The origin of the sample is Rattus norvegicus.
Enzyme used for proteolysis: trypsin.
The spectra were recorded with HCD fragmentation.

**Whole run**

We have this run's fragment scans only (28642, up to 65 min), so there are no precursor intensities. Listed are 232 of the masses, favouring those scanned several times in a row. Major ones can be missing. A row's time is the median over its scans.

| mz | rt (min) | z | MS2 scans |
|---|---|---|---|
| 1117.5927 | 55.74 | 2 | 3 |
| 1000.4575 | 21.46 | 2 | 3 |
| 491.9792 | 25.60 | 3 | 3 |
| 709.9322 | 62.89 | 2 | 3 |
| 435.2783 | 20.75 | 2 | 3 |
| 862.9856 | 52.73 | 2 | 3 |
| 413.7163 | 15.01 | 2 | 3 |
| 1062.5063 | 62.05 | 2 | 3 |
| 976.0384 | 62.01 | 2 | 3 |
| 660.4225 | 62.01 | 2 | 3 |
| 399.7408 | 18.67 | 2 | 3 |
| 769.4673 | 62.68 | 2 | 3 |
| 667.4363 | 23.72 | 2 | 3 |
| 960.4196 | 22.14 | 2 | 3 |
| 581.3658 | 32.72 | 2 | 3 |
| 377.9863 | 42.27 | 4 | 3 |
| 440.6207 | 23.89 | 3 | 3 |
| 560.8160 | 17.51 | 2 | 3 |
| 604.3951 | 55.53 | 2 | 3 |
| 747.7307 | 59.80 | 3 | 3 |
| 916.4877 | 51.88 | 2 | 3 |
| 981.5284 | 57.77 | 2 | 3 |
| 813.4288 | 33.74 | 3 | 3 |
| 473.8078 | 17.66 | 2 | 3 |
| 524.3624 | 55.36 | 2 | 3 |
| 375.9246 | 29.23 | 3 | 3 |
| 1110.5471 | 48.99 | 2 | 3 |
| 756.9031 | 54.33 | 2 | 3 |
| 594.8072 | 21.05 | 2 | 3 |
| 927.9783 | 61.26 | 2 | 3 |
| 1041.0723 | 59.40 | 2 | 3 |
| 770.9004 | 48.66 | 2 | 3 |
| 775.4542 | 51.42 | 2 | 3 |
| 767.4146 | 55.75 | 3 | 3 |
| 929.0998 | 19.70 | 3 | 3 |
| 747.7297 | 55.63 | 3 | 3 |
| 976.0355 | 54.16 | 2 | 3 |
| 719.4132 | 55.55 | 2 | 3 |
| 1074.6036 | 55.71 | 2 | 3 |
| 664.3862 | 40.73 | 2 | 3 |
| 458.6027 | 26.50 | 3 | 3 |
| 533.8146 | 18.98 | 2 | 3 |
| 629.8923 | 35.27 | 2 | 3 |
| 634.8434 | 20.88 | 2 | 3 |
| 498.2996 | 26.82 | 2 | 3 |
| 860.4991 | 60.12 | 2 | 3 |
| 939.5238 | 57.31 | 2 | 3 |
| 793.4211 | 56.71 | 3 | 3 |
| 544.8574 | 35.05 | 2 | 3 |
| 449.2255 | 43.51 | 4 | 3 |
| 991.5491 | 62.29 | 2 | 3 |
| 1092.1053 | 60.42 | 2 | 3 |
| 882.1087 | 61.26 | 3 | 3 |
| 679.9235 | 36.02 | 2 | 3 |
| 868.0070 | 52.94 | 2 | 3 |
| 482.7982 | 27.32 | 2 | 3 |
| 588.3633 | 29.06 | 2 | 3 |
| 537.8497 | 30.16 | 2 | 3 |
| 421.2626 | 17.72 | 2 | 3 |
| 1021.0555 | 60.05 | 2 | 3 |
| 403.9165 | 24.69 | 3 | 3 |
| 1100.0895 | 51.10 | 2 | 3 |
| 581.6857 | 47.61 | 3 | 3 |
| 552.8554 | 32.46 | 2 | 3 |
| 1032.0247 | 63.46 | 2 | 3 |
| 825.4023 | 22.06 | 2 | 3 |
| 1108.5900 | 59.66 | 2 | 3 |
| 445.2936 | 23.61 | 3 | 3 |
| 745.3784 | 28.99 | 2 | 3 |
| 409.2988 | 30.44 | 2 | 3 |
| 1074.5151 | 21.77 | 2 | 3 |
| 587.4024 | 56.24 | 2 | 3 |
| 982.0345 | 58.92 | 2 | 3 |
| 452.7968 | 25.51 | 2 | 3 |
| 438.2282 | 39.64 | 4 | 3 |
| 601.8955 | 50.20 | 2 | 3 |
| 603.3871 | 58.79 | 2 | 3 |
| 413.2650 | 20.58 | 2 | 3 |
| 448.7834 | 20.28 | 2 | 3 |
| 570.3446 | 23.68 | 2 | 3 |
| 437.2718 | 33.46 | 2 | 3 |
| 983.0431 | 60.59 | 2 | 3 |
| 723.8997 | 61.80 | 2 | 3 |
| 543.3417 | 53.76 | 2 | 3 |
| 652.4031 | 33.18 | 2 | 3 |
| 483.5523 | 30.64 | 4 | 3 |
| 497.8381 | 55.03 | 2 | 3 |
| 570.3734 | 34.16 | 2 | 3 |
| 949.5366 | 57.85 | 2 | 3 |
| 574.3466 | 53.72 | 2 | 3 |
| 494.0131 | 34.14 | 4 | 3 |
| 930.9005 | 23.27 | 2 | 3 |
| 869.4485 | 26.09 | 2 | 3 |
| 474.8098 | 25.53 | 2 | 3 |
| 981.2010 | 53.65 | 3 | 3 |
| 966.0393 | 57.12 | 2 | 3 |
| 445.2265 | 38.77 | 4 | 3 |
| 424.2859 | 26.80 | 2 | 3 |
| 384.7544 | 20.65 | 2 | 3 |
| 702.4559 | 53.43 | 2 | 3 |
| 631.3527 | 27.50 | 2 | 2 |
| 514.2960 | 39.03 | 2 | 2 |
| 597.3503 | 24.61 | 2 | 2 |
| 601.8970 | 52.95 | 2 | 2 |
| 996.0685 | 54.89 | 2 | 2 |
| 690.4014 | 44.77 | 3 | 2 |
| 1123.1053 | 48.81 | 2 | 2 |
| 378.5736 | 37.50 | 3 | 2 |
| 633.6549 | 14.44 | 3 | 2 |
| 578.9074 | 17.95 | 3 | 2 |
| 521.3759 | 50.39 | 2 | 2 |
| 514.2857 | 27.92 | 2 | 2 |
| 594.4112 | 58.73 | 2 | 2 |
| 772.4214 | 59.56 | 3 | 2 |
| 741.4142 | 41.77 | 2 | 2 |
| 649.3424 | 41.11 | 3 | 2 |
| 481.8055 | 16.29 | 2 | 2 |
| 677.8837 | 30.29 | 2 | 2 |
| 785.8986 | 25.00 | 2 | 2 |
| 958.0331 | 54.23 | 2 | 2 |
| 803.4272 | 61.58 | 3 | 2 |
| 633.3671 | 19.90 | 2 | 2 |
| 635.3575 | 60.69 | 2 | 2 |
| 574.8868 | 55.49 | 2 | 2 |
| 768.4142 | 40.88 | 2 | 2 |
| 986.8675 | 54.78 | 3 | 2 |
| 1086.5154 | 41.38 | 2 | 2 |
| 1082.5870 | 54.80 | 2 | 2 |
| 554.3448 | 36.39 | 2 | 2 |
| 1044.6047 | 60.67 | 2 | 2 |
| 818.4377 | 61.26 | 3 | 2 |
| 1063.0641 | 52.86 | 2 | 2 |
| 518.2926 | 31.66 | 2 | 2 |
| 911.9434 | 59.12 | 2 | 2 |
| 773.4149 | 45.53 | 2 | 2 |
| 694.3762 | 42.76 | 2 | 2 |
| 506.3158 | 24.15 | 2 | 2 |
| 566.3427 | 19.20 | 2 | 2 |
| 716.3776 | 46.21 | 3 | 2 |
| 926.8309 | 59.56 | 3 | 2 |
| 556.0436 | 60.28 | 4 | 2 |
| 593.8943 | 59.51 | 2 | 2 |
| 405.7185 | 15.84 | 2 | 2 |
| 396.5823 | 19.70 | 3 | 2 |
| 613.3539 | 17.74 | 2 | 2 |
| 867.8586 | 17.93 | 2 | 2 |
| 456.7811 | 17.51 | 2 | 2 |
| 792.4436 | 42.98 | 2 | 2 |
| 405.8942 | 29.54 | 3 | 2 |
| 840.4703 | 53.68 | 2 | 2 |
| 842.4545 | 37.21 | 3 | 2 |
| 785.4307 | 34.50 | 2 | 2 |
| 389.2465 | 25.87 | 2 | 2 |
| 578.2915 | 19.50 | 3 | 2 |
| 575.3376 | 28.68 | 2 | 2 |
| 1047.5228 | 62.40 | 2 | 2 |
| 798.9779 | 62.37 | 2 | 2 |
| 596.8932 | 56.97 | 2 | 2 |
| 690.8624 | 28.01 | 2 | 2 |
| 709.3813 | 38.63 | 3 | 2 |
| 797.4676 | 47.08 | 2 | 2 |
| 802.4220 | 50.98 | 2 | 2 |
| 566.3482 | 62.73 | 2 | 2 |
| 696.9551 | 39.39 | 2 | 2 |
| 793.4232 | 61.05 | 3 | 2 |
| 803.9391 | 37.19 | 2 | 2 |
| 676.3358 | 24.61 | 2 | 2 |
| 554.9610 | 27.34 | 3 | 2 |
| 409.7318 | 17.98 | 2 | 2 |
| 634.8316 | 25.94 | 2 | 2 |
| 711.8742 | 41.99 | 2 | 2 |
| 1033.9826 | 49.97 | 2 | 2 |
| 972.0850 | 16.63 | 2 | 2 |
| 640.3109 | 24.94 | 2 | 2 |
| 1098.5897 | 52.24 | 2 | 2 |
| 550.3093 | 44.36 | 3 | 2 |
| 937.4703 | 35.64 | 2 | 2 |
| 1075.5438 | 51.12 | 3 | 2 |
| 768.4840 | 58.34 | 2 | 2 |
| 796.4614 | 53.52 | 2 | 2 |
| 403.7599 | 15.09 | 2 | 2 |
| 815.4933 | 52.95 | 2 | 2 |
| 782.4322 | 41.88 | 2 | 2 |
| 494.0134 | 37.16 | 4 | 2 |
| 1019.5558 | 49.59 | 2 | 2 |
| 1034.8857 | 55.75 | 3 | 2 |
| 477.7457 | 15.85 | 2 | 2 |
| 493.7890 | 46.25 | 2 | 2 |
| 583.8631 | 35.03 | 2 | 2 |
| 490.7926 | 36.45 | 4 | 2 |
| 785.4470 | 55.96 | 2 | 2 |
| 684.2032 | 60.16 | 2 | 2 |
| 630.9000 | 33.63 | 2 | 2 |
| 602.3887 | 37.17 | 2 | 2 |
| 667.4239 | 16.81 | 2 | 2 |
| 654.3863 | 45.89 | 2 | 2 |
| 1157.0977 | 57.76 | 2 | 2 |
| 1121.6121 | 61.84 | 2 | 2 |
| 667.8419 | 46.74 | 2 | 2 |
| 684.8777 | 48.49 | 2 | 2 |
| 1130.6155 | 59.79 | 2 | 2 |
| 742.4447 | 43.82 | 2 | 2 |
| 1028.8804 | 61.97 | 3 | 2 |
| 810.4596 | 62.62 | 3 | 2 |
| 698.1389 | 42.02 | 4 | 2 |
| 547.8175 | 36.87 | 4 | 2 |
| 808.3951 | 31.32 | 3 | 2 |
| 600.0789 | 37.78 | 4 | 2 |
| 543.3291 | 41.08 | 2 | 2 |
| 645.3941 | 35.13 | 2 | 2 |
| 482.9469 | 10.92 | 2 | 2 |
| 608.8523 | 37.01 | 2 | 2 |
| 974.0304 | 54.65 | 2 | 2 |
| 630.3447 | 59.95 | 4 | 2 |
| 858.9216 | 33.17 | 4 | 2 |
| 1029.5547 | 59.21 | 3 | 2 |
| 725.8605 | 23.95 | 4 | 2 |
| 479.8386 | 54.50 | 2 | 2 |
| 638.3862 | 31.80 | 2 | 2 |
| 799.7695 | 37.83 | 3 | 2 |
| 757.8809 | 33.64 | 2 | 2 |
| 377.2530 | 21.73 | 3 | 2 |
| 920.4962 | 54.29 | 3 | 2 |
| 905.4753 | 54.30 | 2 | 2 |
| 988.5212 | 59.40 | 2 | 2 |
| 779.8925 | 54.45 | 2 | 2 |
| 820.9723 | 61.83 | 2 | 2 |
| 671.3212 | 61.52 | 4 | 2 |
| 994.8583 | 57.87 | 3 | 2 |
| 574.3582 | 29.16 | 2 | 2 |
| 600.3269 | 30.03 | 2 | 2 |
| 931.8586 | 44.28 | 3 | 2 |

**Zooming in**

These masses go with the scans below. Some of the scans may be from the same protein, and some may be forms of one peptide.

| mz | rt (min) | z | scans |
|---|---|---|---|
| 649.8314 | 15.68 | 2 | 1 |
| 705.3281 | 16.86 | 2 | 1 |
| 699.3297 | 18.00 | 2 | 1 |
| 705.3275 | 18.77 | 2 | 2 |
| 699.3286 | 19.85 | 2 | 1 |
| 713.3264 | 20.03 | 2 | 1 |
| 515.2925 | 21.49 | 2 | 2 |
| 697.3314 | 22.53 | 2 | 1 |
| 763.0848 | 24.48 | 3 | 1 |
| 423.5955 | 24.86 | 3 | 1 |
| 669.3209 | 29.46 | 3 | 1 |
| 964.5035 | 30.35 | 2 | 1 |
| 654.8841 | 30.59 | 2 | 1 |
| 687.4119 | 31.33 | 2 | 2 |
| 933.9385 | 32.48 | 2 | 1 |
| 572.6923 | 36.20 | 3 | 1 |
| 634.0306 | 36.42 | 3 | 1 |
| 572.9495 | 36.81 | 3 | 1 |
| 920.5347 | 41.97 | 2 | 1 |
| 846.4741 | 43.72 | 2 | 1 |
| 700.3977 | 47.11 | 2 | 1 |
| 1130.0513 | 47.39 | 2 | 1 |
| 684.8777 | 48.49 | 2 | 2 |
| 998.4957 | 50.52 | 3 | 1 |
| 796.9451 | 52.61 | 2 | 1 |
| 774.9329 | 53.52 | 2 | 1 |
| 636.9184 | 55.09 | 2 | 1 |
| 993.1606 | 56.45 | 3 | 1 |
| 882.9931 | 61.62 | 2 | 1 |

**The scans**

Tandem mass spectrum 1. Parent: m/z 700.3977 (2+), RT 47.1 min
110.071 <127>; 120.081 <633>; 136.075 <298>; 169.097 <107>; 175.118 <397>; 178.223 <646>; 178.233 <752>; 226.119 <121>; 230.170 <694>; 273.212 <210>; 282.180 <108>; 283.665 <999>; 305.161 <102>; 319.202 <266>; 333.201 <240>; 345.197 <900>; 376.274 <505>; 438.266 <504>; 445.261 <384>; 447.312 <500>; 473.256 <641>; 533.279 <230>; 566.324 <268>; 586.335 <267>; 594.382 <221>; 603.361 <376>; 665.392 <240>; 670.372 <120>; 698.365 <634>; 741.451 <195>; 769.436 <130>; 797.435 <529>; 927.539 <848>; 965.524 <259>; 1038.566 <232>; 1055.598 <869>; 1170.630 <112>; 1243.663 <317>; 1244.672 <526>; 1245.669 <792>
Matched peaks:
y1 +R	175.12
y5	603.36
y8 +PQV	927.54
y9 +Q	1055.60
b1 +[+229.1629]-D	345.20
b2 +Q	473.26
b4 +PQ	698.37
b5 +V	797.44
b7 +PA	965.52
y2-NH3	305.16
y5-NH3	586.34
y9-NH3	1038.57
a2	445.26
a4	670.37
a5	769.44
PA internal	169.10
QP internal	226.12
PAI internal	282.18
F immonium	120.08
tag ion	230.17
Ranked matches: {"[+229.1629]-DQPQVPAIFR": "99%"}
Protein: Arylamine N-acetyltransferase 2 (Nat2, P50298) (or a close relative)

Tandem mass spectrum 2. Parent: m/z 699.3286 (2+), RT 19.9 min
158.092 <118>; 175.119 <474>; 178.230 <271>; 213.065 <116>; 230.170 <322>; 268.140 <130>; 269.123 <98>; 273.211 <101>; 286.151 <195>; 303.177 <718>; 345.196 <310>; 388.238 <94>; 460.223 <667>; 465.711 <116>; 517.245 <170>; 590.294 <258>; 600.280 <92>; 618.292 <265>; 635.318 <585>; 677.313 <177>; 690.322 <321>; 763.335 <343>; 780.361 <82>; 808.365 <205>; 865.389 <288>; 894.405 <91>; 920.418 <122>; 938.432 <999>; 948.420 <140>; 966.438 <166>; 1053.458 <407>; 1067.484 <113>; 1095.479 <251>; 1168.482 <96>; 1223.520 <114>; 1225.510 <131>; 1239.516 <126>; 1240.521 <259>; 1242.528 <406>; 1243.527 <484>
Matched peaks:
y1 +R	175.12
y2 +Q	303.18
y5 +GTE	590.29
y6 +W[+3.9949]	780.36
y8 +GT	938.43
y9 +D	1053.46
b1 +[+229.1629]-D	345.20
b2 +D	460.22
b3 +G	517.25
b4 +T	618.29
b5 +W[+3.9949]	808.37
b6 +G	865.39
b7 +T	966.44
b8 +E	1095.48
y1-NH3	158.09
y2-NH3	286.15
y6-NH3	763.34
y8-H2O	920.42
b4-H2O	600.28
b7-H2O	948.42
a8	1067.48
precursor-H2O(2+)	690.32
tag ion	230.17
Ranked matches: {"[+229.1629]-DDGTW[+3.9949]GTEQR": "90%"}
Protein: Galectin-1 (Lgals1, P11762)

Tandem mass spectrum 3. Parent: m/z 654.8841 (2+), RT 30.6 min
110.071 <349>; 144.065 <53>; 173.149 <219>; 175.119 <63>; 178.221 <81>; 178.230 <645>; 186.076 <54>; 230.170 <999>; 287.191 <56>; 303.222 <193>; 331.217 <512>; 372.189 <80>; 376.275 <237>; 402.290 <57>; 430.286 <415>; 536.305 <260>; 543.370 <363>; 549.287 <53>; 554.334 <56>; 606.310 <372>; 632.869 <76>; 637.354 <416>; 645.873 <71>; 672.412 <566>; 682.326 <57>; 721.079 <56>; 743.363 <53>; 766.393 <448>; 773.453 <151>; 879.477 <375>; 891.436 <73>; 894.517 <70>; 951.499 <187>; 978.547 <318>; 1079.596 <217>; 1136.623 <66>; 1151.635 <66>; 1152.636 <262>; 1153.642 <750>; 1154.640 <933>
Matched peaks:
y1 +K[+229.1629]	376.28
y2 +C[+57.0215]	536.31
y3 +T	637.35
y4 +E	766.39
y5 +I	879.48
y6 +V	978.55
b1 +[+229.1629]-T	331.22
b2 +V	430.29
b3 +I	543.37
b4 +E	672.41
b5 +T	773.45
a1	303.22
a2	402.29
precursor-H2O(2+)	645.87
tag ion	230.17
Ranked matches: {"[+229.1629]-TVIETC[+57.0215]K[+229.1629]": "99%"}
Protein: Sterol-4-alpha-carboxylate 3-dehydrogenase, decarboxylating (Nsdhl, Q5PPL3)

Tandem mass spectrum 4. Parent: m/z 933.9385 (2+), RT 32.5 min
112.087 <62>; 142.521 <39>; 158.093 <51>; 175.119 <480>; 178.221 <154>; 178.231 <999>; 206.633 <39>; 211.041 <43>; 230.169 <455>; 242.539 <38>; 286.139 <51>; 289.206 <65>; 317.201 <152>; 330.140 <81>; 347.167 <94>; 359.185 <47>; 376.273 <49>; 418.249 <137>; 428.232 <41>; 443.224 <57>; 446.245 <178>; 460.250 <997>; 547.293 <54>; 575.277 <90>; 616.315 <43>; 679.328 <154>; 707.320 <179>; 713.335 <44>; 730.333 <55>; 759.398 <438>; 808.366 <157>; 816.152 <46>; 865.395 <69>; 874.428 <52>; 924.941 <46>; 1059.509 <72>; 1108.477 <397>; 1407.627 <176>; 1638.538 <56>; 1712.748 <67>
Matched peaks:
y1 +R	175.12
y3 +GD	347.17
y4 +L	460.25
y5 +D	575.28
y7 +LA	759.40
y8 +D	874.43
y10 +GQ	1059.51
b1 +[+229.1629]-S	317.20
b2 +E	446.25
b3 +T	547.29
b4 +C[+57.0215]	707.32
b5 +T	808.37
b6 +G	865.40
b8 +QD	1108.48
b11 +LAD	1407.63
y1-NH3	158.09
y3-NH3	330.14
y4-NH3	443.22
b2-H2O	428.23
a1	289.21
a2	418.25
a4	679.33
precursor-H2O(2+)	924.94
DLG internal	286.14
R-NH3 immonium	112.09
tag ion	230.17
Ranked matches: {"[+229.1629]-SETC[+57.0215]TGQDLADLGDR": "99%"}
Protein: SPARC/osteonectin, cwcv and kazal like domains proteoglycan 2 (Spock2, A0ABK0M3A9)

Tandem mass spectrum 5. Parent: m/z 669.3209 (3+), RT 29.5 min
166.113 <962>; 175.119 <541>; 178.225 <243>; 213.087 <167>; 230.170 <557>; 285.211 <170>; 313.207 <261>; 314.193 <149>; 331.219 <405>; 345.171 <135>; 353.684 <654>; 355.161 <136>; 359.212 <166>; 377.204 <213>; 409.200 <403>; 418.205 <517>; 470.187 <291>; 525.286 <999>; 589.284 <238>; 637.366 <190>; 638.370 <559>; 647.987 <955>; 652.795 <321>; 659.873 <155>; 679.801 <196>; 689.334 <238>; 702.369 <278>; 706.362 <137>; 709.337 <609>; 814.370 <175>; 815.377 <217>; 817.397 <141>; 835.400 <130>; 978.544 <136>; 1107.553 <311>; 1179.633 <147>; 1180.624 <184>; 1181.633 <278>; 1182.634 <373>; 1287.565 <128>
Matched peaks:
y1 +R	175.12
y2 +R	331.22
y2(2+)	166.11
y5 +PYD	706.36
y5(2+)	353.68
y6 +E	835.40
y6(2+)	418.21
y11(2+)	652.80
y12(2+) +L	709.34
y14(2+) +PD	815.38
b1 +[+229.1629]-M[+15.9949]	377.20
b3 +PD	589.28
b4 +L	702.37
y2-H2O	313.21
y2-NH3	314.19
y5-NH3	689.33
y5-NH3(2+)	345.17
y6-H2O	817.40
y6-H2O(2+)	409.20
y11-NH3	1287.57
b3-CH4SO	525.29
b4-CH4SO	638.37
b9-CH4SO	1107.55
precursor-CH4SO(3+)	647.99
PD internal	213.09
PGAE internal	355.16
PGAED internal	470.19
tag ion	230.17
Ranked matches: {"[+229.1629]-M[+15.9949]PDLPGAEDEPYDRR": "99%"}
Protein: Kynurenine--oxoglutarate transaminase 1 (Kyat1, Q08415)

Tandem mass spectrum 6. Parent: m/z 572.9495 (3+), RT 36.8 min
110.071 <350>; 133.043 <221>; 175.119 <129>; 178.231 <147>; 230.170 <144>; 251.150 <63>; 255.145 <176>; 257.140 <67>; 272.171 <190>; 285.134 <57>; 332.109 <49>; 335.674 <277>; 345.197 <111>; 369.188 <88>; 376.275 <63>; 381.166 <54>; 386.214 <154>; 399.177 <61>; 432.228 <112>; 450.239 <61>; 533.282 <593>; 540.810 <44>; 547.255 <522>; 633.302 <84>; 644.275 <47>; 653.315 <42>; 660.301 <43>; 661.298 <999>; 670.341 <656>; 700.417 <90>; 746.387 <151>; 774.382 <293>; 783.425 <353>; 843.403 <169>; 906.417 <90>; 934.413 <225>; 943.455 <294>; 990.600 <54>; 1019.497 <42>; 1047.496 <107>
Matched peaks:
y1 +R	175.12
y2 +P	272.17
y3 +N	386.21
y4 +F	533.28
y5 +H	670.34
y5(2+)	335.67
y6 +L	783.43
y7 +C[+57.0215]	943.46
b1 +[+229.1629]-D	345.20
b2 +S	432.23
b3 +N[+0.9840]	547.26
b4 +N	661.30
b5 +L	774.38
b6 +C[+57.0215]	934.41
b7 +L	1047.50
y2-NH3	255.15
y3-NH3	369.19
y5-NH3	653.32
b4-NH3	644.28
a4	633.30
a5	746.39
a6	906.42
a7	1019.50
LH internal	251.15
HF-CO internal	257.14
HF internal	285.13
HFN internal	399.18
H immonium	110.07
C(cam) immonium	133.04
tag ion	230.17
Ranked matches: {"[+229.1629]-DSN[+0.9840]NLC[+57.0215]LHFNPR": "98%"}
Protein: Galectin-1 (Lgals1, P11762)

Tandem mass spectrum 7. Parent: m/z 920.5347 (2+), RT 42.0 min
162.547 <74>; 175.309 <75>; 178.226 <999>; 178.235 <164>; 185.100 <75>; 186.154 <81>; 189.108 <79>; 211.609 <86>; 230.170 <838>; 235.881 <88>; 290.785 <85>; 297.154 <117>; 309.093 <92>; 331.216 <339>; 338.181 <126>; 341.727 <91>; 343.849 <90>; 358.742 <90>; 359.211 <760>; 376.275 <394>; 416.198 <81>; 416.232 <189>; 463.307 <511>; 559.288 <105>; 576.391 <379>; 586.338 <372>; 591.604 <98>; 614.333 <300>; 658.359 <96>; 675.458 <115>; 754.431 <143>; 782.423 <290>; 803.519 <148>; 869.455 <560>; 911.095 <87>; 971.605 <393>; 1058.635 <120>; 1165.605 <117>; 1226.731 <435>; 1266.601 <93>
Matched peaks:
y1 +K[+229.1629]	376.28
y2 +S	463.31
y3 +L	576.39
y4 +V	675.46
y5 +Q	803.52
y7 +PA	971.61
y8 +S	1058.64
y10 +PA	1226.73
b1 +[+229.1629]-E	359.21
b2 +G	416.23
b4 +PT	614.33
b6 +PA	782.42
b7 +S	869.46
b10 +PAQ	1165.61
a1	331.22
a4	586.34
a6	754.43
PAQ internal	297.15
tag ion	230.17
Ranked matches: {"[+229.1629]-EGPTPASPAQVLSK[+229.1629]": "99%"}
Protein: Triokinase/FMN cyclase (Tkfc, Q4KLZ6)

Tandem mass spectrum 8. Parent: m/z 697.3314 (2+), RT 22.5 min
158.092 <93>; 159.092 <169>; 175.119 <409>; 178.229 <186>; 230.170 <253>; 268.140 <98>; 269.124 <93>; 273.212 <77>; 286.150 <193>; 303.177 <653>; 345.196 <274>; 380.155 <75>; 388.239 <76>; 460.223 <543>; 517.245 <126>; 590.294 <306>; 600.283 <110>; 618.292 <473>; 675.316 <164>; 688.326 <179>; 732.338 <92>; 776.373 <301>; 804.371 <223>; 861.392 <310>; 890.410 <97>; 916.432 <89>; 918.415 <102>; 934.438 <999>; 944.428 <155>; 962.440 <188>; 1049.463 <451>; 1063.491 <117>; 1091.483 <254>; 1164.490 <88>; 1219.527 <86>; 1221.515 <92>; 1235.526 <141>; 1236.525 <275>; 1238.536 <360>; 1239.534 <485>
Compared with scan 2, the neutral mass is about 3.99 Da lighter. The peaks in common include that scan's b1, b2, b3, b4, y1, y2 and y5. Moved by the same mass: that scan's b5 to 804.37, b6 to 861.39, b7 to 962.44, b8 to 1091.48, y6 to 776.37.
Matched peaks:
y1 +R	175.12
y2 +Q	303.18
y5 +GTE	590.29
y6 +W	776.37
y8 +GT	934.44
y9 +D	1049.46
b1 +[+229.1629]-D	345.20
b2 +D	460.22
b3 +G	517.25
b4 +T	618.29
b5 +W	804.37
b6 +G	861.39
b7 +T	962.44
b8 +E	1091.48
y1-NH3	158.09
y2-NH3	286.15
y8-H2O	916.43
b4-H2O	600.28
b7-H2O	944.43
a8	1063.49
precursor-H2O(2+)	688.33
W immonium	159.09
tag ion	230.17
Ranked matches: {"[+229.1629]-DDGTWGTEQR": "99%"}
Protein: Galectin-1 (Lgals1, P11762)

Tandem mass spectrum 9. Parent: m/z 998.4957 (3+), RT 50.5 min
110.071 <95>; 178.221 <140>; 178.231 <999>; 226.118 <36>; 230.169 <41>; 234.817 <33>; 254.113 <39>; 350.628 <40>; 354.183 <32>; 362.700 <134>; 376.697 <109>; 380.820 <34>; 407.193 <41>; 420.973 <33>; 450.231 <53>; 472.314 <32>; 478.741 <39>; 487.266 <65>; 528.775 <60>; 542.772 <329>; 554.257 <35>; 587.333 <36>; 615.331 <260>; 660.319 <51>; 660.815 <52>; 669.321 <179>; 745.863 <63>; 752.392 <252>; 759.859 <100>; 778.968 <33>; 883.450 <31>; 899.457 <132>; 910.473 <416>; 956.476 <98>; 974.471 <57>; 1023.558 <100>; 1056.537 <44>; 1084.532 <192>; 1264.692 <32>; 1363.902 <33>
Matched peaks:
y8	974.47
b2 +[+229.1629]-EQ	487.27
b3 +Q	615.33
b4 +H	752.39
b4(2+)	376.70
b5 +F	899.46
b5(2+)	450.23
b6 +G	956.48
b6(2+)	478.74
b7 +Q	1084.53
b7(2+)	542.77
b11(2+)	759.86
y5-H2O	660.32
y8-CH4SO	910.47
y9-CH4SO	1023.56
y11-CH4SO	1264.69
b10-H2O(2+)	669.32
a3	587.33
a7	1056.54
QP internal	226.12
H immonium	110.07
tag ion	230.17
Ranked matches: {"[+229.1629]-EQQHFGQPSSYFLQLPQAM[+15.9949]ELNR": "90%"}
Protein: Kynurenine--oxoglutarate transaminase 1 (Kyat1, Q08415)

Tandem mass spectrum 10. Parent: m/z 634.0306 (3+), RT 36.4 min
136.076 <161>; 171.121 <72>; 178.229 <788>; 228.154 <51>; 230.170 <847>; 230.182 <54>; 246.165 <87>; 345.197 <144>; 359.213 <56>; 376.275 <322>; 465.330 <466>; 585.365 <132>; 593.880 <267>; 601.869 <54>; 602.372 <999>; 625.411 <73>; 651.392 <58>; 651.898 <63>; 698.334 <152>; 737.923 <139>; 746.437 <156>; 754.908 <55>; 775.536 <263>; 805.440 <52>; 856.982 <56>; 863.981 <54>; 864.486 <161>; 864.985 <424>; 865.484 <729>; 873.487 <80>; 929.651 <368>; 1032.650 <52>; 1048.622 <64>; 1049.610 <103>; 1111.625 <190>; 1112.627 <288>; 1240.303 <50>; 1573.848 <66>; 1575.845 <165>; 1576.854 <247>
Matched peaks: -
Ranked matches: not identified

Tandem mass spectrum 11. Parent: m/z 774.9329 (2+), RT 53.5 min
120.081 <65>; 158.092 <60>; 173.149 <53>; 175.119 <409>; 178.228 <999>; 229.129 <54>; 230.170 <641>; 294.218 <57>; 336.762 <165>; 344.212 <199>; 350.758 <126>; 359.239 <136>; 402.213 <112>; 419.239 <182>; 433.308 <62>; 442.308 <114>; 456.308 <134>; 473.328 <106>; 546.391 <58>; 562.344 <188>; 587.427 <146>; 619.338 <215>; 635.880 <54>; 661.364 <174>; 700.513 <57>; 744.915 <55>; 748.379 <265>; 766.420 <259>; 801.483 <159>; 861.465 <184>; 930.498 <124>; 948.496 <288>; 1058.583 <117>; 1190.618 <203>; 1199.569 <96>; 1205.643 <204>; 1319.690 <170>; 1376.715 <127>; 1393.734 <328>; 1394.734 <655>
Matched peaks:
y1 +R	175.12
y3 +LA	359.24
y7	801.48
y9 +QE	1058.58
y10 +F	1205.64
b1 +[+229.1629]-N	344.21
b3 +FQ	619.34
b4 +E	748.38
b5 +L	861.47
b6 +S	948.50
b8 +LE	1190.62
y1-NH3	158.09
y2-NH3	229.13
precursor-NH3(2+)	766.42
F immonium	120.08
tag ion	230.17
Ranked matches: {"[+229.1629]-NFQELSLELAR": "99%"}
Protein: Zinc finger CW-type and PWWP domain containing 1 (Zcwpw1, A0ABK0L8H6)

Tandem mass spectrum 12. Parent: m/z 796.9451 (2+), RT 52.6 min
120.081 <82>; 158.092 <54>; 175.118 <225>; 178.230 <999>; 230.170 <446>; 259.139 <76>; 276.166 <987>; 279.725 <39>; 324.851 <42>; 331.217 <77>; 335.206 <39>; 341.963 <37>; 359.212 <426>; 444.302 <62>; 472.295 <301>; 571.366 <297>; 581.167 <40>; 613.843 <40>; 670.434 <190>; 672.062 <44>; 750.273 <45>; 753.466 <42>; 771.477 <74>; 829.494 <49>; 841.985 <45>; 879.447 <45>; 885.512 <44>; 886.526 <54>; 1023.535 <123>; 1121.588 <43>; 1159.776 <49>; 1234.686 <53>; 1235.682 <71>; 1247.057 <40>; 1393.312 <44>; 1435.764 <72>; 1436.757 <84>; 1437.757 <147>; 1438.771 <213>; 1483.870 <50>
Matched peaks:
y1 +R	175.12
y2 +T	276.17
y10	1121.59
y11 +L	1234.69
b1 +[+229.1629]-E	359.21
b2 +L	472.30
b3 +V	571.37
b4 +V	670.43
b5 +T	771.48
b6 +N	885.51
y1-NH3	158.09
y2-NH3	259.14
b5-H2O	753.47
a1	331.22
a2	444.30
F immonium	120.08
tag ion	230.17
y11 13C	1235.68
Ranked matches: {"[+229.1629]-ELVVTNLGFDTR": "99%"}
Protein: ATP-dependent 6-phosphofructokinase, platelet type (Pfkp, P47860)

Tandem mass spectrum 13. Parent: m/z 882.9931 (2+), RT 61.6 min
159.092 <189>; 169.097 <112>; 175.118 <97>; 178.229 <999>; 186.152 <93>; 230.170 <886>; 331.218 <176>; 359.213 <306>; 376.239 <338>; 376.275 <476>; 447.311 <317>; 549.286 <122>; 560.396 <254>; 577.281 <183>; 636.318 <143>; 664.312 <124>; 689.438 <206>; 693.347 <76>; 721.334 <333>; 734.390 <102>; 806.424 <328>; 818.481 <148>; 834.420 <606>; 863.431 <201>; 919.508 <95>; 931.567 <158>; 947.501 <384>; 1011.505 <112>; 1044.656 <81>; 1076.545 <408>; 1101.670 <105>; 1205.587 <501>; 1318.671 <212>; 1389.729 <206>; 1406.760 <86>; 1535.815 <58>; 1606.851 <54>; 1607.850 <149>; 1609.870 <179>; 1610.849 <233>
Matched peaks:
y1 +K[+229.1629]	376.28
y2 +A	447.31
y3 +L	560.40
y4 +E	689.44
y5 +E	818.48
y6 +L	931.57
y7 +L	1044.66
y8 +G	1101.67
y10 +W[+31.9898]S	1406.76
b1 +[+229.1629]-E	359.21
b2 +W[+31.9898]	577.28
b3 +S	664.31
b4 +G	721.33
b5 +L	834.42
b6 +L	947.50
b7 +E	1076.55
b8 +E	1205.59
b9 +L	1318.67
a1	331.22
a2	549.29
a3	636.32
a5	806.42
a6	919.51
W immonium	159.09
tag ion	230.17
Ranked matches: {"[+229.1629]-EW[+31.9898]SGLLEELAK[+229.1629]": "90%"}
Protein: ATP-dependent 6-phosphofructokinase, platelet type (Pfkp, P47860)

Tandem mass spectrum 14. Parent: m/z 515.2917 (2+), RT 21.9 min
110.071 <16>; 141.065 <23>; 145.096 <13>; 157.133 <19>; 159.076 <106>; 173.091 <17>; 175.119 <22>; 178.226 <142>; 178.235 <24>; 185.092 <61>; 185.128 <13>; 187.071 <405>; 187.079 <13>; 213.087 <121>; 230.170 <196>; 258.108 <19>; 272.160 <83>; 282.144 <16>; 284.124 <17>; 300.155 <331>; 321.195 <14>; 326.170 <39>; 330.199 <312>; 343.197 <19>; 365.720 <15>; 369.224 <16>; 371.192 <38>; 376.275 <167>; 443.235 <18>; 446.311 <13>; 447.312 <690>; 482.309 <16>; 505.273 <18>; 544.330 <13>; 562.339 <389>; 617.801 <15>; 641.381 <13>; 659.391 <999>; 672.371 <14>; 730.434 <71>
Matched peaks:
y1 +K[+229.1629]	376.28
y2 +A	447.31
y3 +D	562.34
y4 +P	659.39
y4(2+)	330.20
y5 +A	730.43
y5(2+)	365.72
b2 +GE	187.07
b3 +L	300.16
b4 +A	371.19
y3-H2O	544.33
y4-H2O	641.38
y4-H2O(2+)	321.20
b3-H2O	282.14
a2	159.08
a3	272.16
a4	343.20
LA-CO internal	157.13
PD-CO internal	185.09
LA internal	185.13
PD internal	213.09
APD internal	284.12
tag ion	230.17
Ranked matches: {"GELAPDAK[+229.1629]": "99%"}
Protein: Galectin-1 (Lgals1, P11762)

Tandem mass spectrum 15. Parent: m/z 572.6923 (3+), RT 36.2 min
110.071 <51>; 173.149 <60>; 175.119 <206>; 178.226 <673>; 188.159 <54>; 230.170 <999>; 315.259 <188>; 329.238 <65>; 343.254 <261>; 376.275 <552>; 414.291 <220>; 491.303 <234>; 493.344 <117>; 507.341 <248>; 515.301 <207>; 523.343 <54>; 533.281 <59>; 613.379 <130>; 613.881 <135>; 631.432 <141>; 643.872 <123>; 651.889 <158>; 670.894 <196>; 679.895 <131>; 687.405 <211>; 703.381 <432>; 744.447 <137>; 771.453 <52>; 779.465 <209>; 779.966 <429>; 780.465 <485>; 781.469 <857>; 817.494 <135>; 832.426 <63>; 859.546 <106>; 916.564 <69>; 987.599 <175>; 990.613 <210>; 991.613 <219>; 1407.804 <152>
Matched peaks:
y1 +K[+229.1629]	376.28
y2 +D	491.30
y4 +PD	703.38
y5 +E	832.43
y7(2+) +IK[+229.1629]	651.89
y8(2+) +A	687.41
b1 +[+229.1629]-L	343.25
b2 +A	414.29
b5(2+) +IK[+229.1629]E	507.34
b7(2+) +PD	613.38
b8(2+) +D	670.89
a1	315.26
tag ion	230.17
b7(2+) 13C	613.88
Ranked matches: {"[+229.1629]-LAIK[+229.1629]EPDDK[+229.1629]": "90%"}
Protein: ATP-dependent 6-phosphofructokinase, platelet type (Pfkp, P47860)

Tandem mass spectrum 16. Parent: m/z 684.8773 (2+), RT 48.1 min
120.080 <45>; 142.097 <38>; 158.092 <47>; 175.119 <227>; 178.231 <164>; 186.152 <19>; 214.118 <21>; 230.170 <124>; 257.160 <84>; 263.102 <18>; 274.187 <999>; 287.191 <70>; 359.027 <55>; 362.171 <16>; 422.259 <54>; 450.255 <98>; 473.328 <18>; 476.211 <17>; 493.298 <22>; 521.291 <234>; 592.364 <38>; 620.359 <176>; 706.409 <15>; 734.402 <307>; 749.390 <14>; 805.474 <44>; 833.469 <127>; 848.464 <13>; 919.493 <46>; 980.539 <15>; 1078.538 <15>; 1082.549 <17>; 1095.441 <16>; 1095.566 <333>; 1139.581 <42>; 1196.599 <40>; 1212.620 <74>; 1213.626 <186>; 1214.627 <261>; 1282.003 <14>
Matched peaks:
y1 +R	175.12
y2 +V	274.19
y6	749.39
y7 +V	848.46
y8 +A	919.49
b1 +[+229.1629]-G	287.19
b2 +Y	450.26
b3 +A	521.29
b4 +V	620.36
b5 +N	734.40
b6 +V	833.47
b7 +F	980.54
b8 +D	1095.57
y1-NH3	158.09
y2-NH3	257.16
b8-NH3	1078.54
a2	422.26
a3	493.30
a4	592.36
a5	706.41
a6	805.47
VN internal	214.12
FD internal	263.10
VFD internal	362.17
NVFD internal	476.21
F immonium	120.08
tag ion	230.17
Ranked matches: {"[+229.1629]-GYAVNVFDVR": "99%"}
Protein: Sterol-4-alpha-carboxylate 3-dehydrogenase, decarboxylating (Nsdhl, Q5PPL3)

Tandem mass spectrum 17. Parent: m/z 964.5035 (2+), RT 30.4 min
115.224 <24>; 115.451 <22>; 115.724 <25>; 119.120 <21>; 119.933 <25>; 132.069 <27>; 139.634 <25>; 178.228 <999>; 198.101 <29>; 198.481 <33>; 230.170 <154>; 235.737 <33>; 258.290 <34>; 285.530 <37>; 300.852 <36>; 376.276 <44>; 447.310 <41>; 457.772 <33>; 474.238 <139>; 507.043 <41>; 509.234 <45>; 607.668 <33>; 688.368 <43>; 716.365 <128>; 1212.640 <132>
Matched peaks:
y1 +K[+229.1629]	376.28
y2 +A	447.31
y9	1212.64
b2 +[+229.1629]-ED	474.24
b4 +LE	716.37
a4	688.37
PPAQD internal	509.23
tag ion	230.17
Ranked matches: {"[+229.1629]-EDLEPPAQDQEAK[+229.1629]": "90%"}
Protein: Gamma-synuclein (Sncg, Q63544)

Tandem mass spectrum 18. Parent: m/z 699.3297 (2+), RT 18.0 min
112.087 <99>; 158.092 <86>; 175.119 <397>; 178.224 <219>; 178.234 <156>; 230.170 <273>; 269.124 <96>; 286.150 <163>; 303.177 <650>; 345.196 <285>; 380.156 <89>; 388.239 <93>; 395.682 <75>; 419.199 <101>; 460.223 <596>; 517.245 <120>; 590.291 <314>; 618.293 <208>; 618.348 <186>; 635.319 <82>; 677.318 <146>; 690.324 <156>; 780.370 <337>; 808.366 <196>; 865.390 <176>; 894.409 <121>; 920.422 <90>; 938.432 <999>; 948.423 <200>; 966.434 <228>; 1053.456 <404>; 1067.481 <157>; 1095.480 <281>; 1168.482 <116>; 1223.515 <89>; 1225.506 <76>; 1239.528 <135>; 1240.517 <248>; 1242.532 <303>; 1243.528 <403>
Same precursor as scan 2, but 2 min earlier. Shared peaks include scan 2's b7, b8, y1, y2, y5, y6, y8 and y9.
Matched peaks:
y1 +R	175.12
y2 +Q	303.18
y5 +GTE	590.29
y6 +W[+3.9949]	780.37
y8 +GT	938.43
y9 +D	1053.46
b1 +[+229.1629]-D	345.20
b2 +D	460.22
b3 +G	517.25
b4 +T	618.29
b5 +W[+3.9949]	808.37
b6 +G	865.39
b7 +T	966.43
b8 +E	1095.48
y1-NH3	158.09
y2-NH3	286.15
y8-H2O	920.42
b7-H2O	948.42
a8	1067.48
precursor-H2O(2+)	690.32
R-NH3 immonium	112.09
tag ion	230.17
Ranked matches: {"[+229.1629]-DDGTW[+3.9949]GTEQR": "90%"}
Protein: Galectin-1 (Lgals1, P11762)

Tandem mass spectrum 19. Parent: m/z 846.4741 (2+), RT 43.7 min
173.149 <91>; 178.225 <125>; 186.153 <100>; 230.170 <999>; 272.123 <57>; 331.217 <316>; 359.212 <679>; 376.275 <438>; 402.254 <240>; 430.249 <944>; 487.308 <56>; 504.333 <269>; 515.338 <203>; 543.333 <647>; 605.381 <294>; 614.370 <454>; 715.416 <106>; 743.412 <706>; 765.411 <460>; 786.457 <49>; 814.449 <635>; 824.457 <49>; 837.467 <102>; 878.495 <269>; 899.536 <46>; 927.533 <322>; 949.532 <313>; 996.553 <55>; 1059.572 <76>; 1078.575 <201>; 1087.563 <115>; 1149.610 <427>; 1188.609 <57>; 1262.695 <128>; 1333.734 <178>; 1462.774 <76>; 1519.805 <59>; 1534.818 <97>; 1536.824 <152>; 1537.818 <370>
Matched peaks:
y1 +K[+229.1629]	376.28
y2 +Q	504.33
y3 +T	605.38
y4 +C[+57.0215]	765.41
y5 +L	878.50
y6 +A	949.53
y7 +E	1078.58
y8 +A	1149.61
y9 +I	1262.70
y10 +A	1333.73
b1 +[+229.1629]-E	359.21
b2 +A	430.25
b3 +I	543.33
b4 +A	614.37
b5 +E	743.41
b6 +A	814.45
b7 +L	927.53
b8 +C[+57.0215]	1087.56
b9 +T	1188.61
y2-NH3	487.31
a1	331.22
a2	402.25
a3	515.34
a5	715.42
a6	786.46
a7	899.54
a8	1059.57
precursor-H2O(2+)	837.47
AEA internal	272.12
tag ion	230.17
Ranked matches: {"[+229.1629]-EAIAEALC[+57.0215]TQK[+229.1629]": "99%"}
Protein: Zinc finger, B-box domain containing (Zbbx, A0A0G2K3P2)

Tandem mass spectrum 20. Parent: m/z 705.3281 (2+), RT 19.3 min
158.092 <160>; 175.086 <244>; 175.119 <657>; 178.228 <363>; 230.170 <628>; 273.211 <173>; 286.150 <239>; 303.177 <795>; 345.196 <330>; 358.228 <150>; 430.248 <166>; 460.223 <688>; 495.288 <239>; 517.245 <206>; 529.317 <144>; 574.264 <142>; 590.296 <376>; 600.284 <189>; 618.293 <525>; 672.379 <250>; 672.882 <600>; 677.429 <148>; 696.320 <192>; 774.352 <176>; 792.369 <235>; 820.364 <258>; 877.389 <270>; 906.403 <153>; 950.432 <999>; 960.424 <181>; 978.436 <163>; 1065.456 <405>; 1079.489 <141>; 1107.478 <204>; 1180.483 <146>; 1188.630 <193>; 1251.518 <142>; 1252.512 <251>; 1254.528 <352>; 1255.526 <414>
Against scan 8, this peptide measures about 15.99 Da heavier. The peaks in common include that scan's b1, b2, b3, b4, y1 and y2. Shifted by that mass: that scan's b5 to 820.36, b6 to 877.39, b7 to 978.44, b8 to 1107.48, y6 to 792.37.
Matched peaks:
y1 +R	175.12
y2 +Q	303.18
y6	792.37
y8 +GT	950.43
y9 +D	1065.46
b1 +[+229.1629]-D	345.20
b2 +D	460.22
b3 +G	517.25
b4 +T	618.29
b5 +W[+15.9949]	820.36
b6 +G	877.39
b7 +T	978.44
b8 +E	1107.48
y1-NH3	158.09
y2-NH3	286.15
y6-H2O	774.35
b4-H2O	600.28
b7-H2O	960.42
a4	590.30
a8	1079.49
precursor-H2O(2+)	696.32
tag ion	230.17
Ranked matches: {"[+229.1629]-DDGTW[+15.9949]GTEQR": "90%"}
Protein: Galectin-1 (Lgals1, P11762)

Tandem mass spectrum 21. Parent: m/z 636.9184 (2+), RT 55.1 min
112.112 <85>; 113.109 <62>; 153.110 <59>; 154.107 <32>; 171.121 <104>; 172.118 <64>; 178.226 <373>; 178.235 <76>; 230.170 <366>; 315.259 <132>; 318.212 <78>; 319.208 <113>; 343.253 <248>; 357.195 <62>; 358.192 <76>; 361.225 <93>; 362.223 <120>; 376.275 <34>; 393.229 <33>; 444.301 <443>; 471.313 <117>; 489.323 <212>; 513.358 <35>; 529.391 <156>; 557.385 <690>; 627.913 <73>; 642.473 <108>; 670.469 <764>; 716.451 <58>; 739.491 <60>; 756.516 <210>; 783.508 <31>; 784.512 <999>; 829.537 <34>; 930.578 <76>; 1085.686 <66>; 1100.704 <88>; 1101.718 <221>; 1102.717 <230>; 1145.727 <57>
Matched peaks:
y1 +K[+229.1629]	376.28
y2 +P[+15.9949]	489.32
y4 +LN	716.45
y5 +I	829.54
y6 +T	930.58
b1 +[+229.1629]-L	343.25
b2 +T	444.30
b3 +I	557.39
b4 +L	670.47
b5 +N	784.51
y2-H2O	471.31
a1	315.26
a3	529.39
a4	642.47
a5	756.52
precursor-H2O(2+)	627.91
tag ion	230.17
Ranked matches: {"[+229.1629]-LTILNP[+15.9949]K[+229.1629]": "85%", "[+229.1629]-LTLLNP[+15.9949]K[+229.1629]": "5%"}
I/L variants: identical fragment masses.
Protein: ATP-citrate synthase (Acly, P16638) (or a close relative)

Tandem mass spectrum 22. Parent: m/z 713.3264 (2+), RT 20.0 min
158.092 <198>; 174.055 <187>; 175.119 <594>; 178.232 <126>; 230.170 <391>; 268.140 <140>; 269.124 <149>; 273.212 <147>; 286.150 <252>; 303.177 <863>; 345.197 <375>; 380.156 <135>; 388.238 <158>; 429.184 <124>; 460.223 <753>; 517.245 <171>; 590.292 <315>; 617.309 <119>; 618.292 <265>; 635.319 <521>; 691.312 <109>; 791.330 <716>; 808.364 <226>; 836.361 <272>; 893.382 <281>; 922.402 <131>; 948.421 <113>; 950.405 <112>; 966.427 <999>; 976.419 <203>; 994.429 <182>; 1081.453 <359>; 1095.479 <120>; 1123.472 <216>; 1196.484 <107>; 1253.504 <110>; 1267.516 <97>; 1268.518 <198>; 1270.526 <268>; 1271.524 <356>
Relative to scan 8, the neutral mass is about 31.99 Da heavier. The peaks in common include that scan's b1, b2, b3, b4, y1, y2 and y5. Moved by the same mass: scan 8's b5 to 836.36, b6 to 893.38, b7 to 994.43, b8 to 1123.47, y6 to 808.36.
Matched peaks:
y1 +R	175.12
y2 +Q	303.18
y5 +GTE	590.29
y6 +W[+31.9898]	808.36
y8 +GT	966.43
y9 +D	1081.45
b1 +[+229.1629]-D	345.20
b2 +D	460.22
b3 +G	517.25
b4 +T	618.29
b5 +W[+31.9898]	836.36
b6 +G	893.38
b7 +T	994.43
b8 +E	1123.47
y1-NH3	158.09
y2-NH3	286.15
y6-NH3	791.33
y8-H2O	948.42
b7-H2O	976.42
a8	1095.48
tag ion	230.17
Ranked matches: {"[+229.1629]-DDGTW[+31.9898]GTEQR": "90%"}
Protein: Galectin-1 (Lgals1, P11762)

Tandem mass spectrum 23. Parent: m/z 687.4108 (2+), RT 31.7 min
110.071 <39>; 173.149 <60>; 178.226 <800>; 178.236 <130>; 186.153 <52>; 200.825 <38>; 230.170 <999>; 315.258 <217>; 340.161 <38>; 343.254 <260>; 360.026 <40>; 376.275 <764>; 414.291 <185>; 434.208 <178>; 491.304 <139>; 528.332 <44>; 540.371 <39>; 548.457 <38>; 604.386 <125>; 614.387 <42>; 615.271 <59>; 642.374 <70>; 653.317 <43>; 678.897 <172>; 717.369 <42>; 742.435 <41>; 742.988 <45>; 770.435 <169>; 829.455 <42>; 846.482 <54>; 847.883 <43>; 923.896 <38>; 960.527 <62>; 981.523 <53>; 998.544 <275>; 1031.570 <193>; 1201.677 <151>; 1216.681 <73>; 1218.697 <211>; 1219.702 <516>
Matched peaks:
y1 +K[+229.1629]	376.28
y2 +D	491.30
y3 +L	604.39
y5 +NQ	846.48
y6 +N	960.53
y7 +A	1031.57
b1 +[+229.1629]-L	343.25
b2 +A	414.29
b3 +N	528.33
b4 +N	642.37
b5 +Q	770.44
b7 +LD	998.54
y5-NH3	829.46
b7-NH3	981.52
a1	315.26
a5	742.44
precursor-NH3(2+)	678.90
tag ion	230.17
Ranked matches: {"[+229.1629]-LANNQLDK[+229.1629]": "99%"}
Protein: Centrosomal protein 290 (Cep290, A0A0G2K929)

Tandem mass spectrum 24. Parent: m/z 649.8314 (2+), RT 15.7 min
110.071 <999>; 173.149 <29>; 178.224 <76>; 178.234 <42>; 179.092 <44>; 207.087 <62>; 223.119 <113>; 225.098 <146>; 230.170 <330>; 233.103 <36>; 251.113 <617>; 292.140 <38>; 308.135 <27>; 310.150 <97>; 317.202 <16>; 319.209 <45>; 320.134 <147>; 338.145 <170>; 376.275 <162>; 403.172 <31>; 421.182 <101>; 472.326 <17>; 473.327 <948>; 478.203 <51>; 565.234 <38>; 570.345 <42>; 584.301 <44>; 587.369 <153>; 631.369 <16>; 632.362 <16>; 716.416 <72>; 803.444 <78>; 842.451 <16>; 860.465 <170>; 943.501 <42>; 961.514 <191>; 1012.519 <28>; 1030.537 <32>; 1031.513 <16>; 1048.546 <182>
Matched peaks:
y1 +K[+229.1629]	376.28
y2 +P	473.33
y3 +N	587.37
y4 +E	716.42
y5 +S	803.44
y6 +G	860.47
y7 +T	961.51
y8 +S	1048.55
b2 +[+42.0106]-AH	251.11
b3 +S	338.15
y3-NH3	570.35
y6-H2O	842.45
y7-H2O	943.50
y8-H2O	1030.54
y8-NH3	1031.51
y9-H2O(2+)	584.30
b2-H2O	233.10
b3-H2O	320.13
b4-H2O	421.18
b5-H2O	478.20
b6-H2O	565.23
a2	223.12
a3	310.15
HS-H2O internal	207.09
HS internal	225.10
H immonium	110.07
tag ion	230.17
Ranked matches: {"[+42.0106]-AHSTGSENPK[+229.1629]": "99%"}
Protein: Zinc finger, B-box domain containing (Zbbx, A0A0G2K3P2)

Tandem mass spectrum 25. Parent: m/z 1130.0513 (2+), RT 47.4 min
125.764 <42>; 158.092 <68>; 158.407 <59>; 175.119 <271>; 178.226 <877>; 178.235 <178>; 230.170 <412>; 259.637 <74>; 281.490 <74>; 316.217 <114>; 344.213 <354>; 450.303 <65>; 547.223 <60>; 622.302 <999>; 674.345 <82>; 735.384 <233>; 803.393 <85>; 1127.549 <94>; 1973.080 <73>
Matched peaks:
y1 +R	175.12
y5	674.35
y6 +E	803.39
b1 +[+229.1629]-N	344.21
b3 +YD	622.30
b4 +I	735.38
b8	1127.55
y1-NH3	158.09
a1	316.22
tag ion	230.17
Ranked matches: {"[+229.1629]-NYDIYTAGLSEEEQLER": "90%"}
Protein: Rhomboid-related protein 4 (Rhbdd1, Q4V8F3)

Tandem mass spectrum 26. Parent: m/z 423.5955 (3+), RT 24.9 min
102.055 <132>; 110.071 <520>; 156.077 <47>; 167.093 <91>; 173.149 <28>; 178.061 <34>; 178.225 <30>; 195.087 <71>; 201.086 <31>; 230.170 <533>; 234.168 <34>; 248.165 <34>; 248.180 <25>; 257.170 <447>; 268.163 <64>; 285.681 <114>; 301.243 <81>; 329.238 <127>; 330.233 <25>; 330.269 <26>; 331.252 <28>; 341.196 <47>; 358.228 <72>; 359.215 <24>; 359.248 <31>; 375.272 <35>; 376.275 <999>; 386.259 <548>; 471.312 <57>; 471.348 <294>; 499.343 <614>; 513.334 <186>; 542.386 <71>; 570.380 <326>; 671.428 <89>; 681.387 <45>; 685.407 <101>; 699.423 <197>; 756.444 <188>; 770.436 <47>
Matched peaks:
y1 +K[+229.1629]	376.28
y2 +H	513.33
y2(2+)	257.17
y3(2+) +G	285.68
y5 +AE	770.44
b1 +[+229.1629]-V	329.24
b2 +G	386.26
b3 +I	499.34
b4 +A	570.38
b5 +E	699.42
b6 +G	756.44
y1-NH3	359.25
y4-H2O	681.39
y4-H2O(2+)	341.20
a1	301.24
a3	471.35
a4	542.39
a5	671.43
GH-CO internal	167.09
GH internal	195.09
AE internal	201.09
E immonium	102.06
H immonium	110.07
tag ion	230.17
Ranked matches: {"[+229.1629]-VGIAEGHK[+229.1629]": "99%"}
Protein: ATP-dependent 6-phosphofructokinase, platelet type (Pfkp, P47860)

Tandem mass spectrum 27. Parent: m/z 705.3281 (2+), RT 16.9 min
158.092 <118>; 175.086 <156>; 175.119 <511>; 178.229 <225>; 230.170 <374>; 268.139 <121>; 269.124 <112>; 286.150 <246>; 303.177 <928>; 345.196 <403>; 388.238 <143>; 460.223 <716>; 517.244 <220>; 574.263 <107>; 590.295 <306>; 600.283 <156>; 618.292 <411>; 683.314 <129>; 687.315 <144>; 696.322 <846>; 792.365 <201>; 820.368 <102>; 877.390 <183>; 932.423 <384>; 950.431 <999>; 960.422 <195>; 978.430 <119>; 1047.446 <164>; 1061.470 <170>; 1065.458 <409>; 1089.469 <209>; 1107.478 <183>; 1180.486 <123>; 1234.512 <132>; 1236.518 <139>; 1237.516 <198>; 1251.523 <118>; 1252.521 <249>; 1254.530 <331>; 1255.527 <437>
The same precursor as scan 20, but 2 min earlier. Shared peaks include that scan's b6, b7, b8, y1, y2, y6, y8 and y9.
Matched peaks:
y1 +R	175.12
y2 +Q	303.18
y6	792.37
y8 +GT	950.43
y9 +D	1065.46
b1 +[+229.1629]-D	345.20
b2 +D	460.22
b3 +G	517.24
b4 +T	618.29
b5 +W[+15.9949]	820.37
b6 +G	877.39
b7 +T	978.43
b8 +E	1107.48
y1-NH3	158.09
y2-NH3	286.15
y8-H2O	932.42
y9-H2O	1047.45
b4-H2O	600.28
b7-H2O	960.42
b8-H2O	1089.47
a4	590.30
precursor-H2O(2+)	696.32
tag ion	230.17
Ranked matches: {"[+229.1629]-DDGTW[+15.9949]GTEQR": "90%"}
Protein: Galectin-1 (Lgals1, P11762)

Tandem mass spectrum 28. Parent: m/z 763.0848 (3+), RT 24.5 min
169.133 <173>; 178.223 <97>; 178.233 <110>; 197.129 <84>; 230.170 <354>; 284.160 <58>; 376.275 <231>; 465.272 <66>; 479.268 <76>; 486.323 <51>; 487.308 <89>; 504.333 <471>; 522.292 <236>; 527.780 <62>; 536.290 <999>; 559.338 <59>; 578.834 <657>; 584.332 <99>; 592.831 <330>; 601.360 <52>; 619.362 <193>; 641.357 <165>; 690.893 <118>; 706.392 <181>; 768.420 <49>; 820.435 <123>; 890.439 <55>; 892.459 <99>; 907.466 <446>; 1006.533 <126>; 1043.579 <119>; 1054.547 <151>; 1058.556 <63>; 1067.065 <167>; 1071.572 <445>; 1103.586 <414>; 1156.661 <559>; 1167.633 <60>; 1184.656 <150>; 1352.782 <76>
Matched peaks:
y1 +K[+229.1629]	376.28
y2 +Q	504.33
y3 +D	619.36
y4 +S	706.39
y5 +N	820.44
y6 +S	907.47
y7 +V	1006.53
y8 +P	1103.59
b3 +[+229.1629]-SQR	601.36
b7(2+)	479.27
b8 +N	1071.57
b8(2+)	536.29
b9 +I	1184.66
b9(2+)	592.83
b10(2+) +P	641.36
b11(2+) +V	690.89
b15(2+)	892.46
y2-H2O	486.32
y2-NH3	487.31
y6-NH3	890.44
b3-NH3	584.33
b5-NH3	768.42
b8-NH3	1054.55
b8-NH3(2+)	527.78
b9-NH3	1167.63
a8	1043.58
a9	1156.66
PV-CO internal	169.13
PV internal	197.13
PVS internal	284.16
tag ion	230.17
Ranked matches: {"[+229.1629]-SQRPSTANIPVSNSDQK[+229.1629]": "99%"}
Protein: Zinc finger, B-box domain containing (Zbbx, A0A0G2K3P2)

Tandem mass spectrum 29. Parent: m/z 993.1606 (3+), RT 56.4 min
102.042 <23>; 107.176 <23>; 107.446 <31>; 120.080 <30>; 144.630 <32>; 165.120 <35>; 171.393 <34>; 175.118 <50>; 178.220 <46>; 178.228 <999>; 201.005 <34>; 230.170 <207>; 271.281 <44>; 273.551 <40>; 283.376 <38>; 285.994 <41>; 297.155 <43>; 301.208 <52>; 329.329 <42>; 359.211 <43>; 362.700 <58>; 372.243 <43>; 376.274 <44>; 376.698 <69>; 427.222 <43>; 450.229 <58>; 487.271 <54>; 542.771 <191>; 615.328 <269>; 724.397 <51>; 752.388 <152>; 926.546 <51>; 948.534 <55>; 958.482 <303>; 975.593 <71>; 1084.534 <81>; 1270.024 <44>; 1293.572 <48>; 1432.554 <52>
Relative to scan 9, this peptide measures about 16.01 Da lighter. Shared peaks include scan 9's b2, b3, b4, b4(2+), b5(2+), b7 and b7(2+). Moved by the same mass: that scan's y8 to 958.48.
Matched peaks:
y1 +R	175.12
y8	958.48
b1 +[+229.1629]-E	359.21
b2 +Q	487.27
b3 +Q	615.33
b4 +H	752.39
b4(2+)	376.70
b5(2+) +F	450.23
b7 +GQ	1084.53
b7(2+)	542.77
a4	724.40
PQA internal	297.16
F immonium	120.08
tag ion	230.17
Ranked matches: {"[+229.1629]-EQQHFGQPSSYFLQLPQAMELNR": "90%"}
Protein: Kynurenine--oxoglutarate transaminase 1 (Kyat1, Q08415)

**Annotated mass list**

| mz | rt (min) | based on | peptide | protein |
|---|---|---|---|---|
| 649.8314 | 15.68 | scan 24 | [+42.0106]-AHSTGSENPK[+229.1629] | Zbbx |
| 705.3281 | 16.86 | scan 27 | [+229.1629]-DDGTW[+15.9949]GTEQR | Lgals1 |
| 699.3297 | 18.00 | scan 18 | [+229.1629]-DDGTW[+3.9949]GTEQR | Lgals1 |
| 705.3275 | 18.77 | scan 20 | [+229.1629]-DDGTW[+15.9949]GTEQR | Lgals1 |
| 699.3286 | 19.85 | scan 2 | [+229.1629]-DDGTW[+3.9949]GTEQR | Lgals1 |
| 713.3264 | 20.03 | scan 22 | [+229.1629]-DDGTW[+31.9898]GTEQR | Lgals1 |
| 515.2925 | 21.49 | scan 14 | GELAPDAK[+229.1629] | Lgals1 |
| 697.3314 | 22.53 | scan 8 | [+229.1629]-DDGTWGTEQR | Lgals1 |
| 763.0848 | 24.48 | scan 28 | [+229.1629]-SQRPSTANIPVSNSDQK[+229.1629] | Zbbx |
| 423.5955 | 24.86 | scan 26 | [+229.1629]-VGIAEGHK[+229.1629] | Pfkp |
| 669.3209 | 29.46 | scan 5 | [+229.1629]-M[+15.9949]PDLPGAEDEPYDRR | Kyat1 |
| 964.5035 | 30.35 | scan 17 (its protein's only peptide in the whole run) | [+229.1629]-EDLEPPAQDQEAK[+229.1629] | Sncg (rests on one peptide) |
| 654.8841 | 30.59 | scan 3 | [+229.1629]-TVIETC[+57.0215]K[+229.1629] | Nsdhl |
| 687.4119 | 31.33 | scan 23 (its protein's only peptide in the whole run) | [+229.1629]-LANNQLDK[+229.1629] | Cep290 (rests on one peptide) |
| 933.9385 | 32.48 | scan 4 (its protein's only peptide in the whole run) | [+229.1629]-SETC[+57.0215]TGQDLADLGDR | Spock2 (rests on one peptide) |
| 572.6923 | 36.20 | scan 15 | [+229.1629]-LAIK[+229.1629]EPDDK[+229.1629] | Pfkp |
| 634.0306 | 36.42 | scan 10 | no label | - |
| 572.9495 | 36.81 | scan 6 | [+229.1629]-DSN[+0.9840]NLC[+57.0215]LHFNPR | Lgals1 |
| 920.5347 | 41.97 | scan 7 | [+229.1629]-EGPTPASPAQVLSK[+229.1629] | Tkfc |
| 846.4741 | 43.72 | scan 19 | [+229.1629]-EAIAEALC[+57.0215]TQK[+229.1629] | Zbbx |
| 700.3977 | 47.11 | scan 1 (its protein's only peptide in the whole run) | [+229.1629]-DQPQVPAIFR | Nat2 (or a close relative) (rests on one peptide) |
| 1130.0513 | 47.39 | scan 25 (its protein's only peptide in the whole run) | [+229.1629]-NYDIYTAGLSEEEQLER | Rhbdd1 (rests on one peptide) |
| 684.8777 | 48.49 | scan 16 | [+229.1629]-GYAVNVFDVR | Nsdhl |
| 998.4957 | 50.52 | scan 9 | [+229.1629]-EQQHFGQPSSYFLQLPQAM[+15.9949]ELNR | Kyat1 |
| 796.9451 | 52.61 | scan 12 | [+229.1629]-ELVVTNLGFDTR | Pfkp |
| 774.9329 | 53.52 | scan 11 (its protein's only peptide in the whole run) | [+229.1629]-NFQELSLELAR | Zcwpw1 (rests on one peptide) |
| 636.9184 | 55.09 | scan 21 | [+229.1629]-LTILNP[+15.9949]K[+229.1629] | Acly (or a close relative) |
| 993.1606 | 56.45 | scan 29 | [+229.1629]-EQQHFGQPSSYFLQLPQAMELNR | Kyat1 |
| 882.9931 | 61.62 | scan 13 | [+229.1629]-EW[+31.9898]SGLLEELAK[+229.1629] | Pfkp |

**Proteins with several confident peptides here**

- Scans 2, 6, 8, 14, 18, 20, 22 and 27: 3 peptides of Galectin-1 (Lgals1, P11762). These scans cover residues 22-29, 38-49 and 65-74 of its 135 residues.
- Scans 3 and 16: 2 peptides of Sterol-4-alpha-carboxylate 3-dehydrogenase, decarboxylating (Nsdhl, Q5PPL3). These scans cover residues 50-59 and 116-122 of its 362 residues.
- Scans 5, 9 and 29: 2 peptides of Kynurenine--oxoglutarate transaminase 1 (Kyat1, Q08415). These scans cover residues 295-317 and 351-365 of its 423 residues.
- Scans 12, 13, 15 and 26: 4 peptides of ATP-dependent 6-phosphofructokinase, platelet type (Pfkp, P47860). These scans cover residues 140-150, 290-301, 397-405 and 435-442 of its 788 residues.
- Scans 19, 24 and 28: 3 peptides of Zinc finger, B-box domain containing (Zbbx, A0A0G2K3P2). These scans cover residues 119-128, 349-359 and 601-617 of its 770 residues.